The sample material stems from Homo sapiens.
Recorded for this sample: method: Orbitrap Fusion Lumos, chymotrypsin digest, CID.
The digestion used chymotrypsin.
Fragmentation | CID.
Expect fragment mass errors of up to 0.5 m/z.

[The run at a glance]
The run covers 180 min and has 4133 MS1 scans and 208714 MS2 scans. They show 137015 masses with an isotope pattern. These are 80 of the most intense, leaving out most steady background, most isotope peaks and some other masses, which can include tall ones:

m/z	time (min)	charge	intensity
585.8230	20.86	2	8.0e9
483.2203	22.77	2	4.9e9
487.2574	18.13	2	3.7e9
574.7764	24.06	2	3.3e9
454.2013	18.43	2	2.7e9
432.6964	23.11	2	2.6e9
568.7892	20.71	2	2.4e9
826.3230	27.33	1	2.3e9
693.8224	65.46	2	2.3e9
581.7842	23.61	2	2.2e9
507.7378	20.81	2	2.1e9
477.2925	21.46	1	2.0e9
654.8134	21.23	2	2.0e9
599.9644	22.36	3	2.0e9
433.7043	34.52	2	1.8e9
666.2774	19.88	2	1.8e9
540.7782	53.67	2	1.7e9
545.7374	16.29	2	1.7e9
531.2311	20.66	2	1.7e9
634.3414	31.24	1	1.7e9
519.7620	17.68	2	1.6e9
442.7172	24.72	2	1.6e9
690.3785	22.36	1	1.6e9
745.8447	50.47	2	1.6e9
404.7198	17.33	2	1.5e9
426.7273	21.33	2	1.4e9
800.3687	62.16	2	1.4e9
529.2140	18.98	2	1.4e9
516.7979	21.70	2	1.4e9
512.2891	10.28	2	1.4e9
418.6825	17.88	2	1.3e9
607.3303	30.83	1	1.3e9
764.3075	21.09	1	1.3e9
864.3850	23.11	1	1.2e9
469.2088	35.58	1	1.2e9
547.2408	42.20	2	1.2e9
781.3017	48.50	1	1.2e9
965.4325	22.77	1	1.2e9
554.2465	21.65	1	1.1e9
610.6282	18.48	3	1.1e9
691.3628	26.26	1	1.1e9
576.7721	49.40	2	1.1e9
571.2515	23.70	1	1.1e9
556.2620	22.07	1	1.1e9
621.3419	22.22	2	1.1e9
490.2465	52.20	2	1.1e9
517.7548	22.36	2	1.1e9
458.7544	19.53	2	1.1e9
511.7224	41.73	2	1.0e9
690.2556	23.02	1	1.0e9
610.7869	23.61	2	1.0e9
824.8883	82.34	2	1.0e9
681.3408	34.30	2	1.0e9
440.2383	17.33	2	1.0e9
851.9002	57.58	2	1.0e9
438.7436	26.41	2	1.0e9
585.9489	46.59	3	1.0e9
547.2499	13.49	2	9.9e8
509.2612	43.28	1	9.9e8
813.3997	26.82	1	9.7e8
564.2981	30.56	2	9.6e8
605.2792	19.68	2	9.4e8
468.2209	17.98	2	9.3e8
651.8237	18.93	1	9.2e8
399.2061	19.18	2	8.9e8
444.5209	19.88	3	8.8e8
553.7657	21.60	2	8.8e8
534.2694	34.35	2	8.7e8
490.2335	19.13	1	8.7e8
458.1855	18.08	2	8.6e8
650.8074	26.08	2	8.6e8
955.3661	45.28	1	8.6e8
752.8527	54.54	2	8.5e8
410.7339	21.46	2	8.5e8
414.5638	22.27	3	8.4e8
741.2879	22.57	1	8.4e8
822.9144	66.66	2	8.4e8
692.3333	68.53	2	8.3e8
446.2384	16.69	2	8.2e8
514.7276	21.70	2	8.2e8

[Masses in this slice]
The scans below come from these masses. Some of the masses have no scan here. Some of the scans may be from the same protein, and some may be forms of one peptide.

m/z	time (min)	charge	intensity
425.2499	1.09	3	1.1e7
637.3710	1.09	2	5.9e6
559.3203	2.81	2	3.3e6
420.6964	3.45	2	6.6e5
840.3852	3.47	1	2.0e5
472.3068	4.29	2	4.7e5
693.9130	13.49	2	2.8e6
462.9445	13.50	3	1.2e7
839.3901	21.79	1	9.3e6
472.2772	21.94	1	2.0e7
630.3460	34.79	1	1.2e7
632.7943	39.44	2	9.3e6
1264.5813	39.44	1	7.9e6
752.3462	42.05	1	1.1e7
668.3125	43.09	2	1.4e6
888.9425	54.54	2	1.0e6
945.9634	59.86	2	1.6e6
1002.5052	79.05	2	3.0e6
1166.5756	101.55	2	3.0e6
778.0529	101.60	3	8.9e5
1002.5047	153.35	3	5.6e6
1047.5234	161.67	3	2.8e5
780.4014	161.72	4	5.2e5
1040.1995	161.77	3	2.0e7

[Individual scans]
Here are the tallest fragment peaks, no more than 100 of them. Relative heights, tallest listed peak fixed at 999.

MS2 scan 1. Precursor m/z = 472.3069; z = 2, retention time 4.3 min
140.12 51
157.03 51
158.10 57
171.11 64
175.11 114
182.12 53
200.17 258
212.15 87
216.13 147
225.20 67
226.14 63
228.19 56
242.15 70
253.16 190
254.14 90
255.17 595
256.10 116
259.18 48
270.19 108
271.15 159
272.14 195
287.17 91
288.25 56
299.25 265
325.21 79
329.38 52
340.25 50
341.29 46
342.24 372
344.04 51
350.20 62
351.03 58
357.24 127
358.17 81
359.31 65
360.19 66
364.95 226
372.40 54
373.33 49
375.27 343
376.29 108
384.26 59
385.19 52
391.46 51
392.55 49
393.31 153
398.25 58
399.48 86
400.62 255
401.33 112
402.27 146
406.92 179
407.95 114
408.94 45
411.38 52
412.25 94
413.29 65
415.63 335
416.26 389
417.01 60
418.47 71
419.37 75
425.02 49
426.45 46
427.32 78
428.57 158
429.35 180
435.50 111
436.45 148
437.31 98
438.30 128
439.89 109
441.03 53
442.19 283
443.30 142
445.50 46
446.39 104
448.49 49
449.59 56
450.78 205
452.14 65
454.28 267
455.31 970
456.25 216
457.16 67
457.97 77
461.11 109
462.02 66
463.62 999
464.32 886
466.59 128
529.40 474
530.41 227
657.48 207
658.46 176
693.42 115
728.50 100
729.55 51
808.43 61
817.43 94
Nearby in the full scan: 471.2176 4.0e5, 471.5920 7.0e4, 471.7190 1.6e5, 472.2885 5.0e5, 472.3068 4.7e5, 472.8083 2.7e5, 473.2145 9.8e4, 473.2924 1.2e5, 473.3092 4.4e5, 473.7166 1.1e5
Peaks accounted for:
- 216.13: b3
- 287.17: b4
- 364.95: y6++
- 384.26: y3-NH3
- 398.25: b5-NH3
- 401.33: y3
- 463.62: precursor-H2O++
- 529.40: y4
- 530.41: y4 M+1
- 657.48: y5
- 728.50: y6
- 729.55: y6 M+1
Best hit: SGAAKKRLL
Estimated probability: 99%
Protein: Collagen alpha-1(VI) chain (COL6A1, P12109)

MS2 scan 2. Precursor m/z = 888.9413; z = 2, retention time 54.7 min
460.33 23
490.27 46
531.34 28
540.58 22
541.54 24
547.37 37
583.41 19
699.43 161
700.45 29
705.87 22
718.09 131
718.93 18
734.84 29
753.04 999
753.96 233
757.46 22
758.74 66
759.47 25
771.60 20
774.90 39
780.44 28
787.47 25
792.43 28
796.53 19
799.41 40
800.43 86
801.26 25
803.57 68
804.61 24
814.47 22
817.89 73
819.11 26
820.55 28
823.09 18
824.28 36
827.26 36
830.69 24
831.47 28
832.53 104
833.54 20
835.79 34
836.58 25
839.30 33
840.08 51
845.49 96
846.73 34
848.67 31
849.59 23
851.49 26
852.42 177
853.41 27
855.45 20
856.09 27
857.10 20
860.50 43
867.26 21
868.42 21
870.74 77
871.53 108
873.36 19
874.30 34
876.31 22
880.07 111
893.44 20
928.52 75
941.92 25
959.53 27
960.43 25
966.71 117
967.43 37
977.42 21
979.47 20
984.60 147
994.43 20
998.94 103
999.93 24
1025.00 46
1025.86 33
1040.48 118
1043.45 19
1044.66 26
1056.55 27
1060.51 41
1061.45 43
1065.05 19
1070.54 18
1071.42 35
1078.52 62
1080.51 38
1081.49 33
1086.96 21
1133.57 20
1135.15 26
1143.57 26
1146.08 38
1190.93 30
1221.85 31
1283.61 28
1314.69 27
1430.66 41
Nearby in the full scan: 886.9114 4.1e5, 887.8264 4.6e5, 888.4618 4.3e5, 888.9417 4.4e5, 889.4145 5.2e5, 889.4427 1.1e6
Peaks accounted for:
- 460.33: y4
- 531.34: y5
- 699.43: y7
- 700.45: y7 M+1
- 800.43: y8
- 801.26: y8 M+1
- 831.47: b8-H2O
- 832.53: y17++
- 871.53: y9
- 880.07: precursor-H2O++
- 928.52: y10
- 959.53: b10-H2O
- 977.42: b10
- 1056.55: y11
- 1060.51: b11-H2O
- 1061.45: b11-NH3
- 1078.52: b11
- 1143.57: y12
- 1314.69: y14
- 1430.66: b15
Best hit: LFSDGNSQGATPAAIEKA
Estimated probability: 99%
Protein: Collagen alpha-1(VI) chain (COL6A1, P12109)

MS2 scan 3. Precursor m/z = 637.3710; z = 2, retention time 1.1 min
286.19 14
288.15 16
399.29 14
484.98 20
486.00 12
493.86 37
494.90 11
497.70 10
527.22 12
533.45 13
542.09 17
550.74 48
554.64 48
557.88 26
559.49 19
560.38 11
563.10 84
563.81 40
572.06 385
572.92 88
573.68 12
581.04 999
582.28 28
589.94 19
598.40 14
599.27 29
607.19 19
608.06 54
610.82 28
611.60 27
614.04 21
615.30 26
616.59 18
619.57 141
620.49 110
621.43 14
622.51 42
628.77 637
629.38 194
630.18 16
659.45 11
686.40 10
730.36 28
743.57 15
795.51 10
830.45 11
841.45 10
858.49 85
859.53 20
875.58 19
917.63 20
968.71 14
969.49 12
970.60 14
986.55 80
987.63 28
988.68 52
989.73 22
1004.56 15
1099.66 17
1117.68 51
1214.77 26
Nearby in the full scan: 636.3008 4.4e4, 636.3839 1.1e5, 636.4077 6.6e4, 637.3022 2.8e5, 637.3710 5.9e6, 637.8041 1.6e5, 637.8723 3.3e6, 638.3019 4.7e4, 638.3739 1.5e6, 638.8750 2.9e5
Peaks accounted for:
- 493.86: b10++
- 563.10: b11-H2O++
- 572.06: b11++
- 628.77: precursor-H2O++
- 730.36: b8
- 858.49: b9
- 859.53: b9 M+1
- 986.55: b10
- 987.63: b10 M+1
- 988.68: y10
- 989.73: y10 M+1
- 1117.68: y11
Best hit: REASSGAAKKRL
Estimated probability: 99%
Protein: Collagen alpha-1(VI) chain (COL6A1, P12109)

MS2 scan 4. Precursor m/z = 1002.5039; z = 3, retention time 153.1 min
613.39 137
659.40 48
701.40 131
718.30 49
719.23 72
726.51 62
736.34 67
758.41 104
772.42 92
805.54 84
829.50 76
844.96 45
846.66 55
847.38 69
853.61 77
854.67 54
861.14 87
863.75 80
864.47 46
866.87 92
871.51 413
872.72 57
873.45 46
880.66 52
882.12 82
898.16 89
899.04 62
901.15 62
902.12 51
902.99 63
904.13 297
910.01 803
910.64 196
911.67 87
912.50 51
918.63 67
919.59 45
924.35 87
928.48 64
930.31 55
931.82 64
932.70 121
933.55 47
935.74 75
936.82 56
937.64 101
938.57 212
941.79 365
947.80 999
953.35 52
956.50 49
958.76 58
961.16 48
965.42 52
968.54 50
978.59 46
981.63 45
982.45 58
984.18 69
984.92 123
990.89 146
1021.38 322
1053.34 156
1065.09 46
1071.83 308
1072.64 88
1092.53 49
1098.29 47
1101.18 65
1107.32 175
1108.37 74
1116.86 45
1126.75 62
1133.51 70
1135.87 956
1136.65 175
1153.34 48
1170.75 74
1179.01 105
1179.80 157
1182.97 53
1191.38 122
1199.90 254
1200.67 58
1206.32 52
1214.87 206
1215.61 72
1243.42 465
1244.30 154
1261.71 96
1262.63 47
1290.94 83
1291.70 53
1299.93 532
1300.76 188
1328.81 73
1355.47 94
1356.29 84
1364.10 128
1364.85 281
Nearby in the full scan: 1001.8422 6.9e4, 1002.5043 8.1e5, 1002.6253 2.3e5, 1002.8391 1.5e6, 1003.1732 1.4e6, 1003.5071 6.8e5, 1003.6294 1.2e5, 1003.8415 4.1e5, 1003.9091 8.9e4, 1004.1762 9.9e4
Peaks accounted for:
- 718.30: b7-H2O
- 736.34: b7
- 805.54: y7
- 844.96: y15++
- 910.01: b27+++
- 947.80: b28+++
- 965.42: b10
- 1021.38: y19++
- 1071.83: y20++
- 1107.32: y21++
- 1135.87: y22++
- 1179.01: b23++
- 1199.90: y23++
- 1214.87: b24++
- 1243.42: y24++ or b25++
- 1261.71: y11
- 1262.63: y11 M+1
- 1299.93: b26++
- 1364.10: b27++
Best hit: FSDGNSQGATPAAIEKAVQEAQRAGIEIF
Estimated probability: 99%
Protein: Collagen alpha-1(VI) chain (COL6A1, P12109)

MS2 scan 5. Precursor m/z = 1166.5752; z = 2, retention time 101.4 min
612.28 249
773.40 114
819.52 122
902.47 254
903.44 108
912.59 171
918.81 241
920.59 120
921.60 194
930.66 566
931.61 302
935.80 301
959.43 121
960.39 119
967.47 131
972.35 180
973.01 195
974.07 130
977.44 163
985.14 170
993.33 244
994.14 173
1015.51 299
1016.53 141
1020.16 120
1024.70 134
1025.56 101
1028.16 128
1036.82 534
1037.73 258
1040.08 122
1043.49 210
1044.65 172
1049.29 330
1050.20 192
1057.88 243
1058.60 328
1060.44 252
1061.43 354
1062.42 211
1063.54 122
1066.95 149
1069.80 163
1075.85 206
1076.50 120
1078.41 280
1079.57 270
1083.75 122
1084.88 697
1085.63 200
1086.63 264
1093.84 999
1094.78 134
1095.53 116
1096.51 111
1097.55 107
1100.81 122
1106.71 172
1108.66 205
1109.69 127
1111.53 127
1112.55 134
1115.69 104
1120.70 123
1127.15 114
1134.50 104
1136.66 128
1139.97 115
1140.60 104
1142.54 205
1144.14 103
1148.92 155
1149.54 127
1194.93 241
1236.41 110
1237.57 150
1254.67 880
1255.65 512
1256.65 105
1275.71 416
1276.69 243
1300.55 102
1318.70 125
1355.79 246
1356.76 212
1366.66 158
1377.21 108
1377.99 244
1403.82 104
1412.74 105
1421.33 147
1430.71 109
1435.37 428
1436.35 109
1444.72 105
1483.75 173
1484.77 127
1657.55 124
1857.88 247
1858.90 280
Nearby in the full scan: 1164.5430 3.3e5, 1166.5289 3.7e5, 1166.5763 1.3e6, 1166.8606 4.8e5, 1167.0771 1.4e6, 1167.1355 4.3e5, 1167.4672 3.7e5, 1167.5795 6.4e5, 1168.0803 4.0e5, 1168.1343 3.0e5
Against scan 2, the neutral mass is about 555.27 Da heavier. The peaks in common include scan 2's b10, b11 and b15. Shifted by that mass: scan 2's y4 to 1015.51 (y9 here), y5 to 1086.63 (y10 here), y7 to 1254.67 (y12 here), y8 to 1355.79 (y13 here), y10 to 1483.75 (y15 here).
Peaks accounted for:
- 773.40: y7
- 902.47: y8
- 903.44: y8 M+1
- 935.80: y19++
- 959.43: b10-H2O
- 977.44: b10
- 1015.51: y9
- 1016.53: y9 M+1
- 1036.82: y21++
- 1060.44: b11-H2O
- 1061.43: b11-NH3
- 1062.42: b11-NH3 M+1
- 1078.41: b11
- 1086.63: y10
- 1093.84: b22++
- 1140.60: y11-NH3
- 1254.67: y12
- 1255.65: y12 M+1
- 1300.55: b14-NH3
- 1355.79: y13
- 1356.76: y13 M+1
- 1412.74: b15-H2O
- 1430.71: b15
- 1483.75: y15
- 1484.77: y15 M+1
- 1857.88: b19
- 1858.90: b19 M+1
Best hit: LFSDGNSQGATPAAIEKAVQEAQ
Estimated probability: 99%
Protein: Collagen alpha-1(VI) chain (COL6A1, P12109)

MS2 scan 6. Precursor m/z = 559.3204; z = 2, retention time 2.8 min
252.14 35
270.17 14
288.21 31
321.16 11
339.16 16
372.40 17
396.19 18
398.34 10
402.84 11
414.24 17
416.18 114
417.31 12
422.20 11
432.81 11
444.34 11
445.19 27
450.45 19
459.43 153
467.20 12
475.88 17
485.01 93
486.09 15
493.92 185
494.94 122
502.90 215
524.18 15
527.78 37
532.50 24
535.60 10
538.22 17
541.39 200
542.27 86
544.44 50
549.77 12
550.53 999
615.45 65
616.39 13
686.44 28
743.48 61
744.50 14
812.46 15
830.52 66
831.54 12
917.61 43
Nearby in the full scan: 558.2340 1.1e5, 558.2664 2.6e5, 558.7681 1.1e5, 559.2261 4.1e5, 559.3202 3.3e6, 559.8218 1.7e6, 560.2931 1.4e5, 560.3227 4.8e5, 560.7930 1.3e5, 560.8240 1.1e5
Peaks accounted for:
- 416.18: y3 or y8++
- 459.43: y9++
- 493.92: b10++
- 544.44: y4
- 550.53: precursor-H2O++
- 615.45: y5
- 616.39: y5 M+1
- 686.44: y6
- 743.48: y7
- 744.50: y7 M+1
- 917.61: y9
Best hit: EASSGAAKKRL
Estimated probability: 99%
Protein: Collagen alpha-1(VI) chain (COL6A1, P12109)

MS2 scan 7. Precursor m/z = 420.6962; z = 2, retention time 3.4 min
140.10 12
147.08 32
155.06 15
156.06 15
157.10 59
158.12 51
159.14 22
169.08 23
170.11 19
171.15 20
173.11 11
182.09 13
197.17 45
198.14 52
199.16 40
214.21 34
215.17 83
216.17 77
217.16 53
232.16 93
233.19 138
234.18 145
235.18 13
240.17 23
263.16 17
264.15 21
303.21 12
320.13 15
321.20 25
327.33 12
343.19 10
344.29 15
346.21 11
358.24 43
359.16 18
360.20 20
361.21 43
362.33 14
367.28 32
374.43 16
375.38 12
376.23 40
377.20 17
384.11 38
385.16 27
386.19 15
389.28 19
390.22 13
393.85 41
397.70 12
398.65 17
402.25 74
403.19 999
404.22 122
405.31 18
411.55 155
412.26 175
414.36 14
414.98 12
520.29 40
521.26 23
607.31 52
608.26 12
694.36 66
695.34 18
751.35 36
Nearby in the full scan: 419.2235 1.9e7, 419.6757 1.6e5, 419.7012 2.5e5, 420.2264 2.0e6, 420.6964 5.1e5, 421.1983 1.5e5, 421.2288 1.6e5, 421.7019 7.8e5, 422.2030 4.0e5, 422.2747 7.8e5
Peaks accounted for:
- 147.08: y2
- 234.18: y3
- 321.20: y4
- 411.55: precursor-H2O++
- 520.29: b4
- 607.31: b5
- 608.26: b5 M+1
- 694.36: b6
- 695.34: b6 M+1
- 751.35: b7
Best hit: YREASSGA
Estimated probability: 99%
Protein: Collagen alpha-1(VI) chain (COL6A1, P12109)

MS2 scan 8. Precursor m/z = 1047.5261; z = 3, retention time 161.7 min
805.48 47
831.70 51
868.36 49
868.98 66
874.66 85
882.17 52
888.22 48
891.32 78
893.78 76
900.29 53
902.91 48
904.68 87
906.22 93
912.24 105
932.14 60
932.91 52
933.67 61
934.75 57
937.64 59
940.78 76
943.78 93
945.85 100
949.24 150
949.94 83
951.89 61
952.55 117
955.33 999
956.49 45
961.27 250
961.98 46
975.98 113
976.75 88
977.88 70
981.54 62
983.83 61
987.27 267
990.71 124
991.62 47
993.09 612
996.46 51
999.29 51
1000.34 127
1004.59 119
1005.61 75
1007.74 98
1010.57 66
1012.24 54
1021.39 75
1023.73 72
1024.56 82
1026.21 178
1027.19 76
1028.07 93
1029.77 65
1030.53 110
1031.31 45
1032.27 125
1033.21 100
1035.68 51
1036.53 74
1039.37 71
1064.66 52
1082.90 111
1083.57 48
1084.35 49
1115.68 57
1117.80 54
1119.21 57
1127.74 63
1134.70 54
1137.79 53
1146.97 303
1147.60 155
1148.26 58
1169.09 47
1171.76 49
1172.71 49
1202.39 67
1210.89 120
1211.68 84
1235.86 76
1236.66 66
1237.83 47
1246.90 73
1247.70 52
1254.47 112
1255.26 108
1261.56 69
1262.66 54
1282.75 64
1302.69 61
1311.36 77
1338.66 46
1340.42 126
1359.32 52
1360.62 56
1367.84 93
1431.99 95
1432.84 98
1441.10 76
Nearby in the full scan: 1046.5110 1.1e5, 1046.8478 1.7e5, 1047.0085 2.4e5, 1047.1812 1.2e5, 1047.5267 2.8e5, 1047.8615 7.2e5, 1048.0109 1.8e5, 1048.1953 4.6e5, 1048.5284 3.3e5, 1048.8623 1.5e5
Peaks accounted for:
- 805.48: y7
- 1004.59: y9 or b20++
- 1032.27: y19++
- 1082.90: y20++
- 1146.97: y22++
- 1210.89: y23++
- 1254.47: y24++
- 1261.56: y11
- 1262.66: y11 M+1
Best hit: LFSDGNSQGATPAAIEKAVQEAQRAGIEIF and a sodium ion in place of a proton (+21.982 Da), position not fixed by the fragments
Estimated probability: 90%
Protein: Collagen alpha-1(VI) chain (COL6A1, P12109)

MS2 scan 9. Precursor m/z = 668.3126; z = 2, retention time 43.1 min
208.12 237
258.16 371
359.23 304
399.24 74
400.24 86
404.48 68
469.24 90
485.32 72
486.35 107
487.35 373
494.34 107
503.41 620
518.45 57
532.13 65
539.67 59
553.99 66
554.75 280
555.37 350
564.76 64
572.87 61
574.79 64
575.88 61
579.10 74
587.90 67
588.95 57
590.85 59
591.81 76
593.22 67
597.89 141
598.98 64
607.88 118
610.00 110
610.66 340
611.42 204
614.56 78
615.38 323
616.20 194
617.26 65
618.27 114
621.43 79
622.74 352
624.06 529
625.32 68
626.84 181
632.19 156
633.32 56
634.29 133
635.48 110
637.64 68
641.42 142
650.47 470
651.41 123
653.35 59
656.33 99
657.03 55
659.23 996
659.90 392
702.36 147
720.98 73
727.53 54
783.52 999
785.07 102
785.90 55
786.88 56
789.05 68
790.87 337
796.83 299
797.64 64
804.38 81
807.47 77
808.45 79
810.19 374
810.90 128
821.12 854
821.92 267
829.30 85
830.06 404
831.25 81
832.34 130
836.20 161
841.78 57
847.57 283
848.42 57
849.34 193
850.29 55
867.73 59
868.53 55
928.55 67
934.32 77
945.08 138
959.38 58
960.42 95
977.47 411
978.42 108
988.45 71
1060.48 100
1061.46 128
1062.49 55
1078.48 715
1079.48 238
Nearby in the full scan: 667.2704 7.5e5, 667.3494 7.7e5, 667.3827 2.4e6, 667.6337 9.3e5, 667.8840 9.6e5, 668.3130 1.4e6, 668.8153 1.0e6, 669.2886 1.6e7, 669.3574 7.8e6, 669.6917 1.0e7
Against scan 2, the neutral mass is about 441.26 Da lighter. Recurring here: scan 2's b10 and b11. Moved by the same mass: that scan's y7 to 258.16 (y3 here), y8 to 359.23 (y4 here), y10 to 487.35 (y6 here), y11 to 615.38 (y7 here), y12 to 702.36 (y8 here).
Peaks accounted for:
- 258.16: y3
- 359.23: y4
- 469.24: y6-H2O
- 487.35: y6
- 615.38: y7
- 634.29: b6
- 659.23: precursor-H2O++
- 702.36: y8
- 832.34: b8-NH3
- 849.34: b8
- 850.29: b8 M+1
- 959.38: b10-H2O
- 960.42: b10-NH3
- 977.47: b10
- 978.42: b10 M+1
- 988.45: y11
- 1060.48: b11-H2O
- 1061.46: b11-NH3
- 1062.49: b11-NH3 M+1
- 1078.48: b11
- 1079.48: b11 M+1
Best hit: LFSDGNSQGATPAA
Estimated probability: 90%
Protein: Collagen alpha-1(VI) chain (COL6A1, P12109)

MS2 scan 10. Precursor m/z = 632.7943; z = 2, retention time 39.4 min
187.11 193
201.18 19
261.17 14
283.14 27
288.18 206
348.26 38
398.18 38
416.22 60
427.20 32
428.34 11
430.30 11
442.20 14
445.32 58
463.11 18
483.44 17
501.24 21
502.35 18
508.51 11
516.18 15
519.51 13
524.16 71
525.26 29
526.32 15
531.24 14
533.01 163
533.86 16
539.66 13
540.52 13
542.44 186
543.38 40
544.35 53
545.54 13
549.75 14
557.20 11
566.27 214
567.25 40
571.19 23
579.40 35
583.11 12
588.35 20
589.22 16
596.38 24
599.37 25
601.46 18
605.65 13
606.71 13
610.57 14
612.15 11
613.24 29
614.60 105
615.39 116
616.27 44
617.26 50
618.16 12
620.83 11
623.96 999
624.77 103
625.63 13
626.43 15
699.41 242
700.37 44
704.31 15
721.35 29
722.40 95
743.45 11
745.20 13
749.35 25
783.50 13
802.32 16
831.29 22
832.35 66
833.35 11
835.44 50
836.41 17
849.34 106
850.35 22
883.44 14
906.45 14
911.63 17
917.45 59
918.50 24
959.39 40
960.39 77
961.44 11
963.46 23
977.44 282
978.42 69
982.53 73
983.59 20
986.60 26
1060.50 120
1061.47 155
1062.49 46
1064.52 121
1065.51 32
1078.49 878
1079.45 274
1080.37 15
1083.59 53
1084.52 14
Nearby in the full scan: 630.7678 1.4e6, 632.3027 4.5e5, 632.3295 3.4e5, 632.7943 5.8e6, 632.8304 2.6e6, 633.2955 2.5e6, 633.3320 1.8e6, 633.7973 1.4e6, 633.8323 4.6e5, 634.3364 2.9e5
Relative to scan 9, the neutral mass is about 71.04 Da lighter. The peaks in common include scan 9's b8, b10 and b11. Moved by the same mass: scan 9's y3 to 187.11 (y2 here), y4 to 288.18 (y3 here), y6 to 416.22 (y5 here), y7 to 544.35 (y6 here), y11 to 917.45 (y10 here).
Peaks accounted for:
- 187.11: y2
- 288.18: y3
- 348.26: b3
- 398.18: y5-H2O
- 416.22: y5
- 445.32: b4-H2O
- 544.35: y6
- 545.54: y6 M+1
- 613.24: y7-H2O
- 617.26: b6-NH3
- 618.16: b6-NH3 M+1
- 623.96: precursor-H2O++
- 721.35: b7
- 831.29: b8-H2O
- 832.35: b8-NH3
- 833.35: b8-NH3 M+1
- 849.34: b8
- 850.35: b8 M+1
- 917.45: y10
- 918.50: y10 M+1
- 959.39: b10-H2O
- 960.39: b10-NH3
- 961.44: b10-NH3 M+1
- 977.44: b10
- 978.42: b10 M+1
- 1060.50: b11-H2O
- 1061.47: b11-NH3
- 1062.49: b11-NH3 M+1
- 1078.49: b11
- 1079.45: b11 M+1
Best hit: LFSDGNSQGATPA
Estimated probability: 99%
Protein: Collagen alpha-1(VI) chain (COL6A1, P12109)

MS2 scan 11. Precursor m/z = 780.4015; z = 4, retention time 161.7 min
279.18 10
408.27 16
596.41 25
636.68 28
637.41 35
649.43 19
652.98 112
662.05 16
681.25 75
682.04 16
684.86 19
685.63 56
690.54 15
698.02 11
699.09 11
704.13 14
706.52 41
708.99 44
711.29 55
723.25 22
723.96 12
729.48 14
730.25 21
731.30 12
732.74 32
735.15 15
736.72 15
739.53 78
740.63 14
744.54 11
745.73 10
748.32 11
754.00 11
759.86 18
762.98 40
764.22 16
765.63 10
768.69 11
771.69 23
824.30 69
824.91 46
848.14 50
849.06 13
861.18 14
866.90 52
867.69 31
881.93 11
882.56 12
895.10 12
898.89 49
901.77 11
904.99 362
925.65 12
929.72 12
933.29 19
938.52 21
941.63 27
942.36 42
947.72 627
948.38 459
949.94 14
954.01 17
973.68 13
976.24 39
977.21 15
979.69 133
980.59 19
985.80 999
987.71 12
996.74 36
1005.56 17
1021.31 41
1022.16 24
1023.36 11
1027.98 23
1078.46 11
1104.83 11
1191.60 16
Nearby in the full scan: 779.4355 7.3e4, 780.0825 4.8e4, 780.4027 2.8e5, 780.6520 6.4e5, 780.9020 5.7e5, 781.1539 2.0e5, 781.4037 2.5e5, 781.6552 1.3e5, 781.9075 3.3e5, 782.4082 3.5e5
Peaks accounted for:
- 947.72: b28+++
- 1021.31: y19++
Best hit: LFSDGNSQGATPAAIEKAVQEAQRAGIEIF
Estimated probability: 90%
Protein: Collagen alpha-1(VI) chain (COL6A1, P12109)

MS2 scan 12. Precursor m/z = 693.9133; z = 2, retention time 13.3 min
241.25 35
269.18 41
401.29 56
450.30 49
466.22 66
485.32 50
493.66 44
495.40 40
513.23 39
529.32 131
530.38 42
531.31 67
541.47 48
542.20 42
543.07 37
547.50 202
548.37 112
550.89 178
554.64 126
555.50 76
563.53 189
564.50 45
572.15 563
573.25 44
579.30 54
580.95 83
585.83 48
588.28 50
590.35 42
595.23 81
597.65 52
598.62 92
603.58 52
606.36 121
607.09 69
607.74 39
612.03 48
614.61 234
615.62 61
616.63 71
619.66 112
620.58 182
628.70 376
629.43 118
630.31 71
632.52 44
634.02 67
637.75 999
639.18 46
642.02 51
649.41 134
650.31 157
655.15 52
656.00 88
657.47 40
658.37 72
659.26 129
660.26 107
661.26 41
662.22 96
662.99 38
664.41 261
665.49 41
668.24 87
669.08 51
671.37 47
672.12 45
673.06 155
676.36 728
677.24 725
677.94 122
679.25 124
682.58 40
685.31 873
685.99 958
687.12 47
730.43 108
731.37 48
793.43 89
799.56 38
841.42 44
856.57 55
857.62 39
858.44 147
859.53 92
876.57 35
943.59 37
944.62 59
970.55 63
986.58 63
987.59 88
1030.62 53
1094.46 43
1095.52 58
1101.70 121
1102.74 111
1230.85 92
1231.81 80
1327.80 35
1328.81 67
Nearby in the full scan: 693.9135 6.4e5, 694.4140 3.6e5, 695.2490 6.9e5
Relative to scan 3, this peptide measures about 113.08 Da heavier. Recurring here: that scan's b8, b9, b10 and b11++. Shifted by that mass: scan 3's y10 to 1101.70 (y11 here), y11 to 1230.85 (y12 here).
Peaks accounted for:
- 269.18: b2-NH3
- 401.29: y3
- 513.23: b5-H2O
- 529.32: y4
- 530.38: y4 M+1
- 531.31: b5
- 572.15: b11++
- 588.28: b6
- 628.70: b12++
- 657.47: y5
- 659.26: b7
- 685.31: precursor-H2O++
- 730.43: b8
- 731.37: b8 M+1
- 799.56: y7
- 841.42: b9-NH3
- 856.57: y8
- 857.62: y8 M+1
- 858.44: b9
- 859.53: b9 M+1
- 943.59: y9
- 986.58: b10
- 1030.62: y10
- 1101.70: y11
- 1230.85: y12
- 1231.81: y12 M+1
Best hit: REASSGAAKKRLL
Estimated probability: 99%
Protein: Collagen alpha-1(VI) chain (COL6A1, P12109)

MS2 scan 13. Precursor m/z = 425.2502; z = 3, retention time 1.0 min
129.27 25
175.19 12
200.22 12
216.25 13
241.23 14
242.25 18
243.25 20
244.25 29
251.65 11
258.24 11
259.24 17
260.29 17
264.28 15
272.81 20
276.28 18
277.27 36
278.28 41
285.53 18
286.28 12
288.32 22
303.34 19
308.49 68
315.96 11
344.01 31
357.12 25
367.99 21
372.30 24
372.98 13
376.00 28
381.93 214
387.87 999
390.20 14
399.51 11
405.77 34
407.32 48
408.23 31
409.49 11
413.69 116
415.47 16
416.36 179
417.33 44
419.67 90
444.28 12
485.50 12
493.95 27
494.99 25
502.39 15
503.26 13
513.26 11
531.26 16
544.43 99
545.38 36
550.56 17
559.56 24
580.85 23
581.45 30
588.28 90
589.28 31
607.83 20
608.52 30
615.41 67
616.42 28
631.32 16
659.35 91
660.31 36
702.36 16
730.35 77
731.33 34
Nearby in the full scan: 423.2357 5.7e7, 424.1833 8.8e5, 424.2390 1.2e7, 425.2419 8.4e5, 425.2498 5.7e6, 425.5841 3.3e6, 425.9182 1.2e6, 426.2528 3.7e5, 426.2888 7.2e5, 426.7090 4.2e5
Relative to scan 12, the neutral mass is about 113.08 Da lighter. The peaks in common include that scan's b6, b7 and b8. Shifted by that mass: that scan's y3 to 288.32 (y2 here), y4 to 416.36 (y3 here), y5 to 544.43 (y4 here).
Peaks accounted for:
- 288.32: y2
- 357.12: b3
- 372.30: y7++
- 381.93: b11+++
- 416.36: y3
- 417.33: y3 M+1
- 419.67: precursor-H2O+++
- 493.95: b10++
- 544.43: y4
- 545.38: y4 M+1
- 559.56: y11++
- 588.28: b6
- 589.28: b6 M+1
- 615.41: y5
- 616.42: y5 M+1
- 659.35: b7
- 660.31: b7 M+1
- 730.35: b8
- 731.33: b8 M+1
Best hit: REASSGAAKKRL
Estimated probability: 99%
Protein: Collagen alpha-1(VI) chain (COL6A1, P12109)

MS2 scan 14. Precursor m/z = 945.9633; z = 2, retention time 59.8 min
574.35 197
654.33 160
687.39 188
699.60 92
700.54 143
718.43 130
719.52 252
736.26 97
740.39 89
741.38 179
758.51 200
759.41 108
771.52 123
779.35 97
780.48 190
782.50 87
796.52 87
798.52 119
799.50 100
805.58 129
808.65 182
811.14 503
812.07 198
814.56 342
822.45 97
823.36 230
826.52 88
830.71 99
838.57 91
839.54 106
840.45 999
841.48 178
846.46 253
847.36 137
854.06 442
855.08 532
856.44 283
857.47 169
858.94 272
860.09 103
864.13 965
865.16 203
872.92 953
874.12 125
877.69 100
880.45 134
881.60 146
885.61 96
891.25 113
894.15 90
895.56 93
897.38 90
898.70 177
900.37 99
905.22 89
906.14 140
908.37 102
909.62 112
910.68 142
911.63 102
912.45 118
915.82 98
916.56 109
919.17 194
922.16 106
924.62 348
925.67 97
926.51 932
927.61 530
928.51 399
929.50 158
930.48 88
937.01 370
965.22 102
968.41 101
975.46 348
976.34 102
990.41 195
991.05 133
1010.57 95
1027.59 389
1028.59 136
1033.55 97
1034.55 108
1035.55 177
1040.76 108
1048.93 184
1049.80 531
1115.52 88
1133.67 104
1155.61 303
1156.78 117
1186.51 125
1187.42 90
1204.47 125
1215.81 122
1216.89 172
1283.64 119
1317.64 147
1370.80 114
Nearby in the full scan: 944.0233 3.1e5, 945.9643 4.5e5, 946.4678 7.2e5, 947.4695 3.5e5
Peaks accounted for:
- 574.35: y5
- 687.39: y6
- 736.26: b7
- 740.39: y7-H2O
- 741.38: y7-NH3
- 758.51: y7
- 759.41: y7 M+1
- 872.92: y18++ or b18++
- 926.51: y9
- 927.61: y9 M+1
- 937.01: precursor-H2O++
- 1010.57: y10-NH3
- 1027.59: y10
- 1028.59: y10 M+1
- 1115.52: b12-H2O
- 1155.61: y12
- 1156.78: y12 M+1
- 1186.51: b13-H2O
- 1187.42: b13-H2O M+1
- 1204.47: b13
- 1283.64: y13
- 1317.64: b14
- 1370.80: y14
Best hit: FSDGNSQGATPAAIEKAVQ
Estimated probability: 98%
Protein: Collagen alpha-1(VI) chain (COL6A1, P12109)

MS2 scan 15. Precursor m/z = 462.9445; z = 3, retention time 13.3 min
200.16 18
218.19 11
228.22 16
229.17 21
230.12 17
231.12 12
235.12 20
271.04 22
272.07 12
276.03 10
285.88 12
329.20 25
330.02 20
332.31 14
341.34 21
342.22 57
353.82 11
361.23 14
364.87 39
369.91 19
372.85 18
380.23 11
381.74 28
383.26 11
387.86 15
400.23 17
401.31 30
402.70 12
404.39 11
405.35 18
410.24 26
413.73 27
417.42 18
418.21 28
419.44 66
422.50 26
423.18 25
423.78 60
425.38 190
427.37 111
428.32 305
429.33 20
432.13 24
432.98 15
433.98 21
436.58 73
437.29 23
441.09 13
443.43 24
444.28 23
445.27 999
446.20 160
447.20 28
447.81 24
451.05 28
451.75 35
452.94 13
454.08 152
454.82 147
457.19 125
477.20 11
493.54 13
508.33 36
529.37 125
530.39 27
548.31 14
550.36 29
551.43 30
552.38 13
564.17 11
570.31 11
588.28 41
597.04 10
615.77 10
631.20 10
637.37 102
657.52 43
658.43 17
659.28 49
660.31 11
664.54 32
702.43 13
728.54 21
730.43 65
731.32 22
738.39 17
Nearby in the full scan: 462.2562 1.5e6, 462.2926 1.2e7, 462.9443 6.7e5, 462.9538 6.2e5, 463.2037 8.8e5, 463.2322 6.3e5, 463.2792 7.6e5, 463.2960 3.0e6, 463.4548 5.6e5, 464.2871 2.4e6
Same neutral mass as scan 12, in a different charge state and at about the same time. The peaks in common include that scan's b6, b7, b8, y3, y4 and y5.
Peaks accounted for:
- 364.87: y6++
- 401.31: y3
- 428.32: y8++
- 457.19: precursor-H2O+++
- 529.37: y4
- 530.39: y4 M+1
- 551.43: y11++
- 588.28: b6
- 657.52: y5
- 658.43: y5 M+1
- 659.28: b7
- 660.31: b7 M+1
- 728.54: y6
- 730.43: b8
- 731.32: b8 M+1
Best hit: REASSGAAKKRLL
Estimated probability: 99%
Protein: Collagen alpha-1(VI) chain (COL6A1, P12109)

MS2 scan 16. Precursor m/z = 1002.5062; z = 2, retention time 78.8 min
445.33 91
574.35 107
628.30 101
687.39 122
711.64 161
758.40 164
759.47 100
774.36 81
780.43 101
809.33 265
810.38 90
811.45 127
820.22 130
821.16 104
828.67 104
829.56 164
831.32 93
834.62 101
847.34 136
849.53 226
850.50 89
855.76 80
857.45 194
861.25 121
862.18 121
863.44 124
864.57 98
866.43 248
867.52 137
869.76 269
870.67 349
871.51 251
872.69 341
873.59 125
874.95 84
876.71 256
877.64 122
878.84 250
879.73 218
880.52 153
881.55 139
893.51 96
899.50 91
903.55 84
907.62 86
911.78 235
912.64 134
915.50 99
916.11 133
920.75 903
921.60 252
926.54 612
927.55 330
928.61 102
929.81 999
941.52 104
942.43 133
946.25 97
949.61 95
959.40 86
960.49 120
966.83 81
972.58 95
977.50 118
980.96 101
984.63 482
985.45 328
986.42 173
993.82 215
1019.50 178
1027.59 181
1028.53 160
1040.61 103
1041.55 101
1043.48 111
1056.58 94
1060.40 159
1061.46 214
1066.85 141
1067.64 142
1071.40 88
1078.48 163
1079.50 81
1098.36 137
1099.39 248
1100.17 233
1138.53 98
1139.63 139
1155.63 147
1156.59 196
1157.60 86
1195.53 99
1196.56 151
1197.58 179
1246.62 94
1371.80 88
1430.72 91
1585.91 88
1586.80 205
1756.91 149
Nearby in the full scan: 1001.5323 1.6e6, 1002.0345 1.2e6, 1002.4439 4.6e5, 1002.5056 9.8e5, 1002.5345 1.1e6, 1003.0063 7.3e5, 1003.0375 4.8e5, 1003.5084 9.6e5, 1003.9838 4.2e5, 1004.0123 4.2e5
Relative to scan 14, this peptide measures about 113.09 Da heavier. The peaks in common include that scan's y5, y6, y7, y9, y10 and y12. Moved by the same mass: that scan's b7 to 849.53 (b8 here), b14 to 1430.72 (b15 here).
Peaks accounted for:
- 445.33: y4
- 574.35: y5
- 687.39: y6
- 758.40: y7
- 759.47: y7 M+1
- 811.45: y8-H2O
- 829.56: y8
- 831.32: b8-H2O
- 849.53: b8
- 850.50: b8 M+1
- 872.69: y18++
- 926.54: y9
- 927.55: y9 M+1
- 929.81: b19++
- 959.40: b10-H2O
- 960.49: b10-NH3
- 977.50: b10
- 993.82: precursor-H2O++
- 1027.59: y10
- 1060.40: b11-H2O
- 1061.46: b11-NH3
- 1078.48: b11
- 1079.50: b11 M+1
- 1155.63: y12
- 1246.62: b13
- 1430.72: b15
Best hit: LFSDGNSQGATPAAIEKAVQ
Estimated probability: 99%
Protein: Collagen alpha-1(VI) chain (COL6A1, P12109)

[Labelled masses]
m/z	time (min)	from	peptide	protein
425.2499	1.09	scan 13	REASSGAAKKRL	COL6A1
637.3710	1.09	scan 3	REASSGAAKKRL	COL6A1
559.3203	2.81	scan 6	EASSGAAKKRL	COL6A1
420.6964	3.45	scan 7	YREASSGA	COL6A1
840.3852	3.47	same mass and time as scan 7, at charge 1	YREASSGA	COL6A1
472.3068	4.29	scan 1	SGAAKKRLL	COL6A1
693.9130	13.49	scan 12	REASSGAAKKRLL	COL6A1
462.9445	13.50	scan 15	REASSGAAKKRLL	COL6A1
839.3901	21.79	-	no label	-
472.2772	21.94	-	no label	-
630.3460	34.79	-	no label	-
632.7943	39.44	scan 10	LFSDGNSQGATPA	COL6A1
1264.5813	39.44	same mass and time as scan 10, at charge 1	LFSDGNSQGATPA	COL6A1
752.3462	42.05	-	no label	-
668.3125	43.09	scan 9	LFSDGNSQGATPAA	COL6A1
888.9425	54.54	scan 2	LFSDGNSQGATPAAIEKA	COL6A1
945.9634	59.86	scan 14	FSDGNSQGATPAAIEKAVQ	COL6A1
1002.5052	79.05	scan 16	LFSDGNSQGATPAAIEKAVQ	COL6A1
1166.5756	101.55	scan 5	LFSDGNSQGATPAAIEKAVQEAQ	COL6A1
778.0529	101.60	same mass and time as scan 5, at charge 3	LFSDGNSQGATPAAIEKAVQEAQ	COL6A1
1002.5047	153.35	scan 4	FSDGNSQGATPAAIEKAVQEAQRAGIEIF	COL6A1
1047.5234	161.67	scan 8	LFSDGNSQGATPAAIEKAVQEAQRAGIEIF + a sodium ion in place of a proton (+21.982 Da) (site open)	COL6A1
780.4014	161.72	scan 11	LFSDGNSQGATPAAIEKAVQEAQRAGIEIF	COL6A1
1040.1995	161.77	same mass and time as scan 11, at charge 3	LFSDGNSQGATPAAIEKAVQEAQRAGIEIF	COL6A1

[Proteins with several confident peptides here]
- Scans 1, 2, 3, 4, 5, 6, 7, 8, 9, 10, 11, 12, 13, 14, 15 and 16: 13 peptides of Collagen alpha-1(VI) chain (COL6A1, P12109). These scans cover residues 927-970 of its 1028 residues.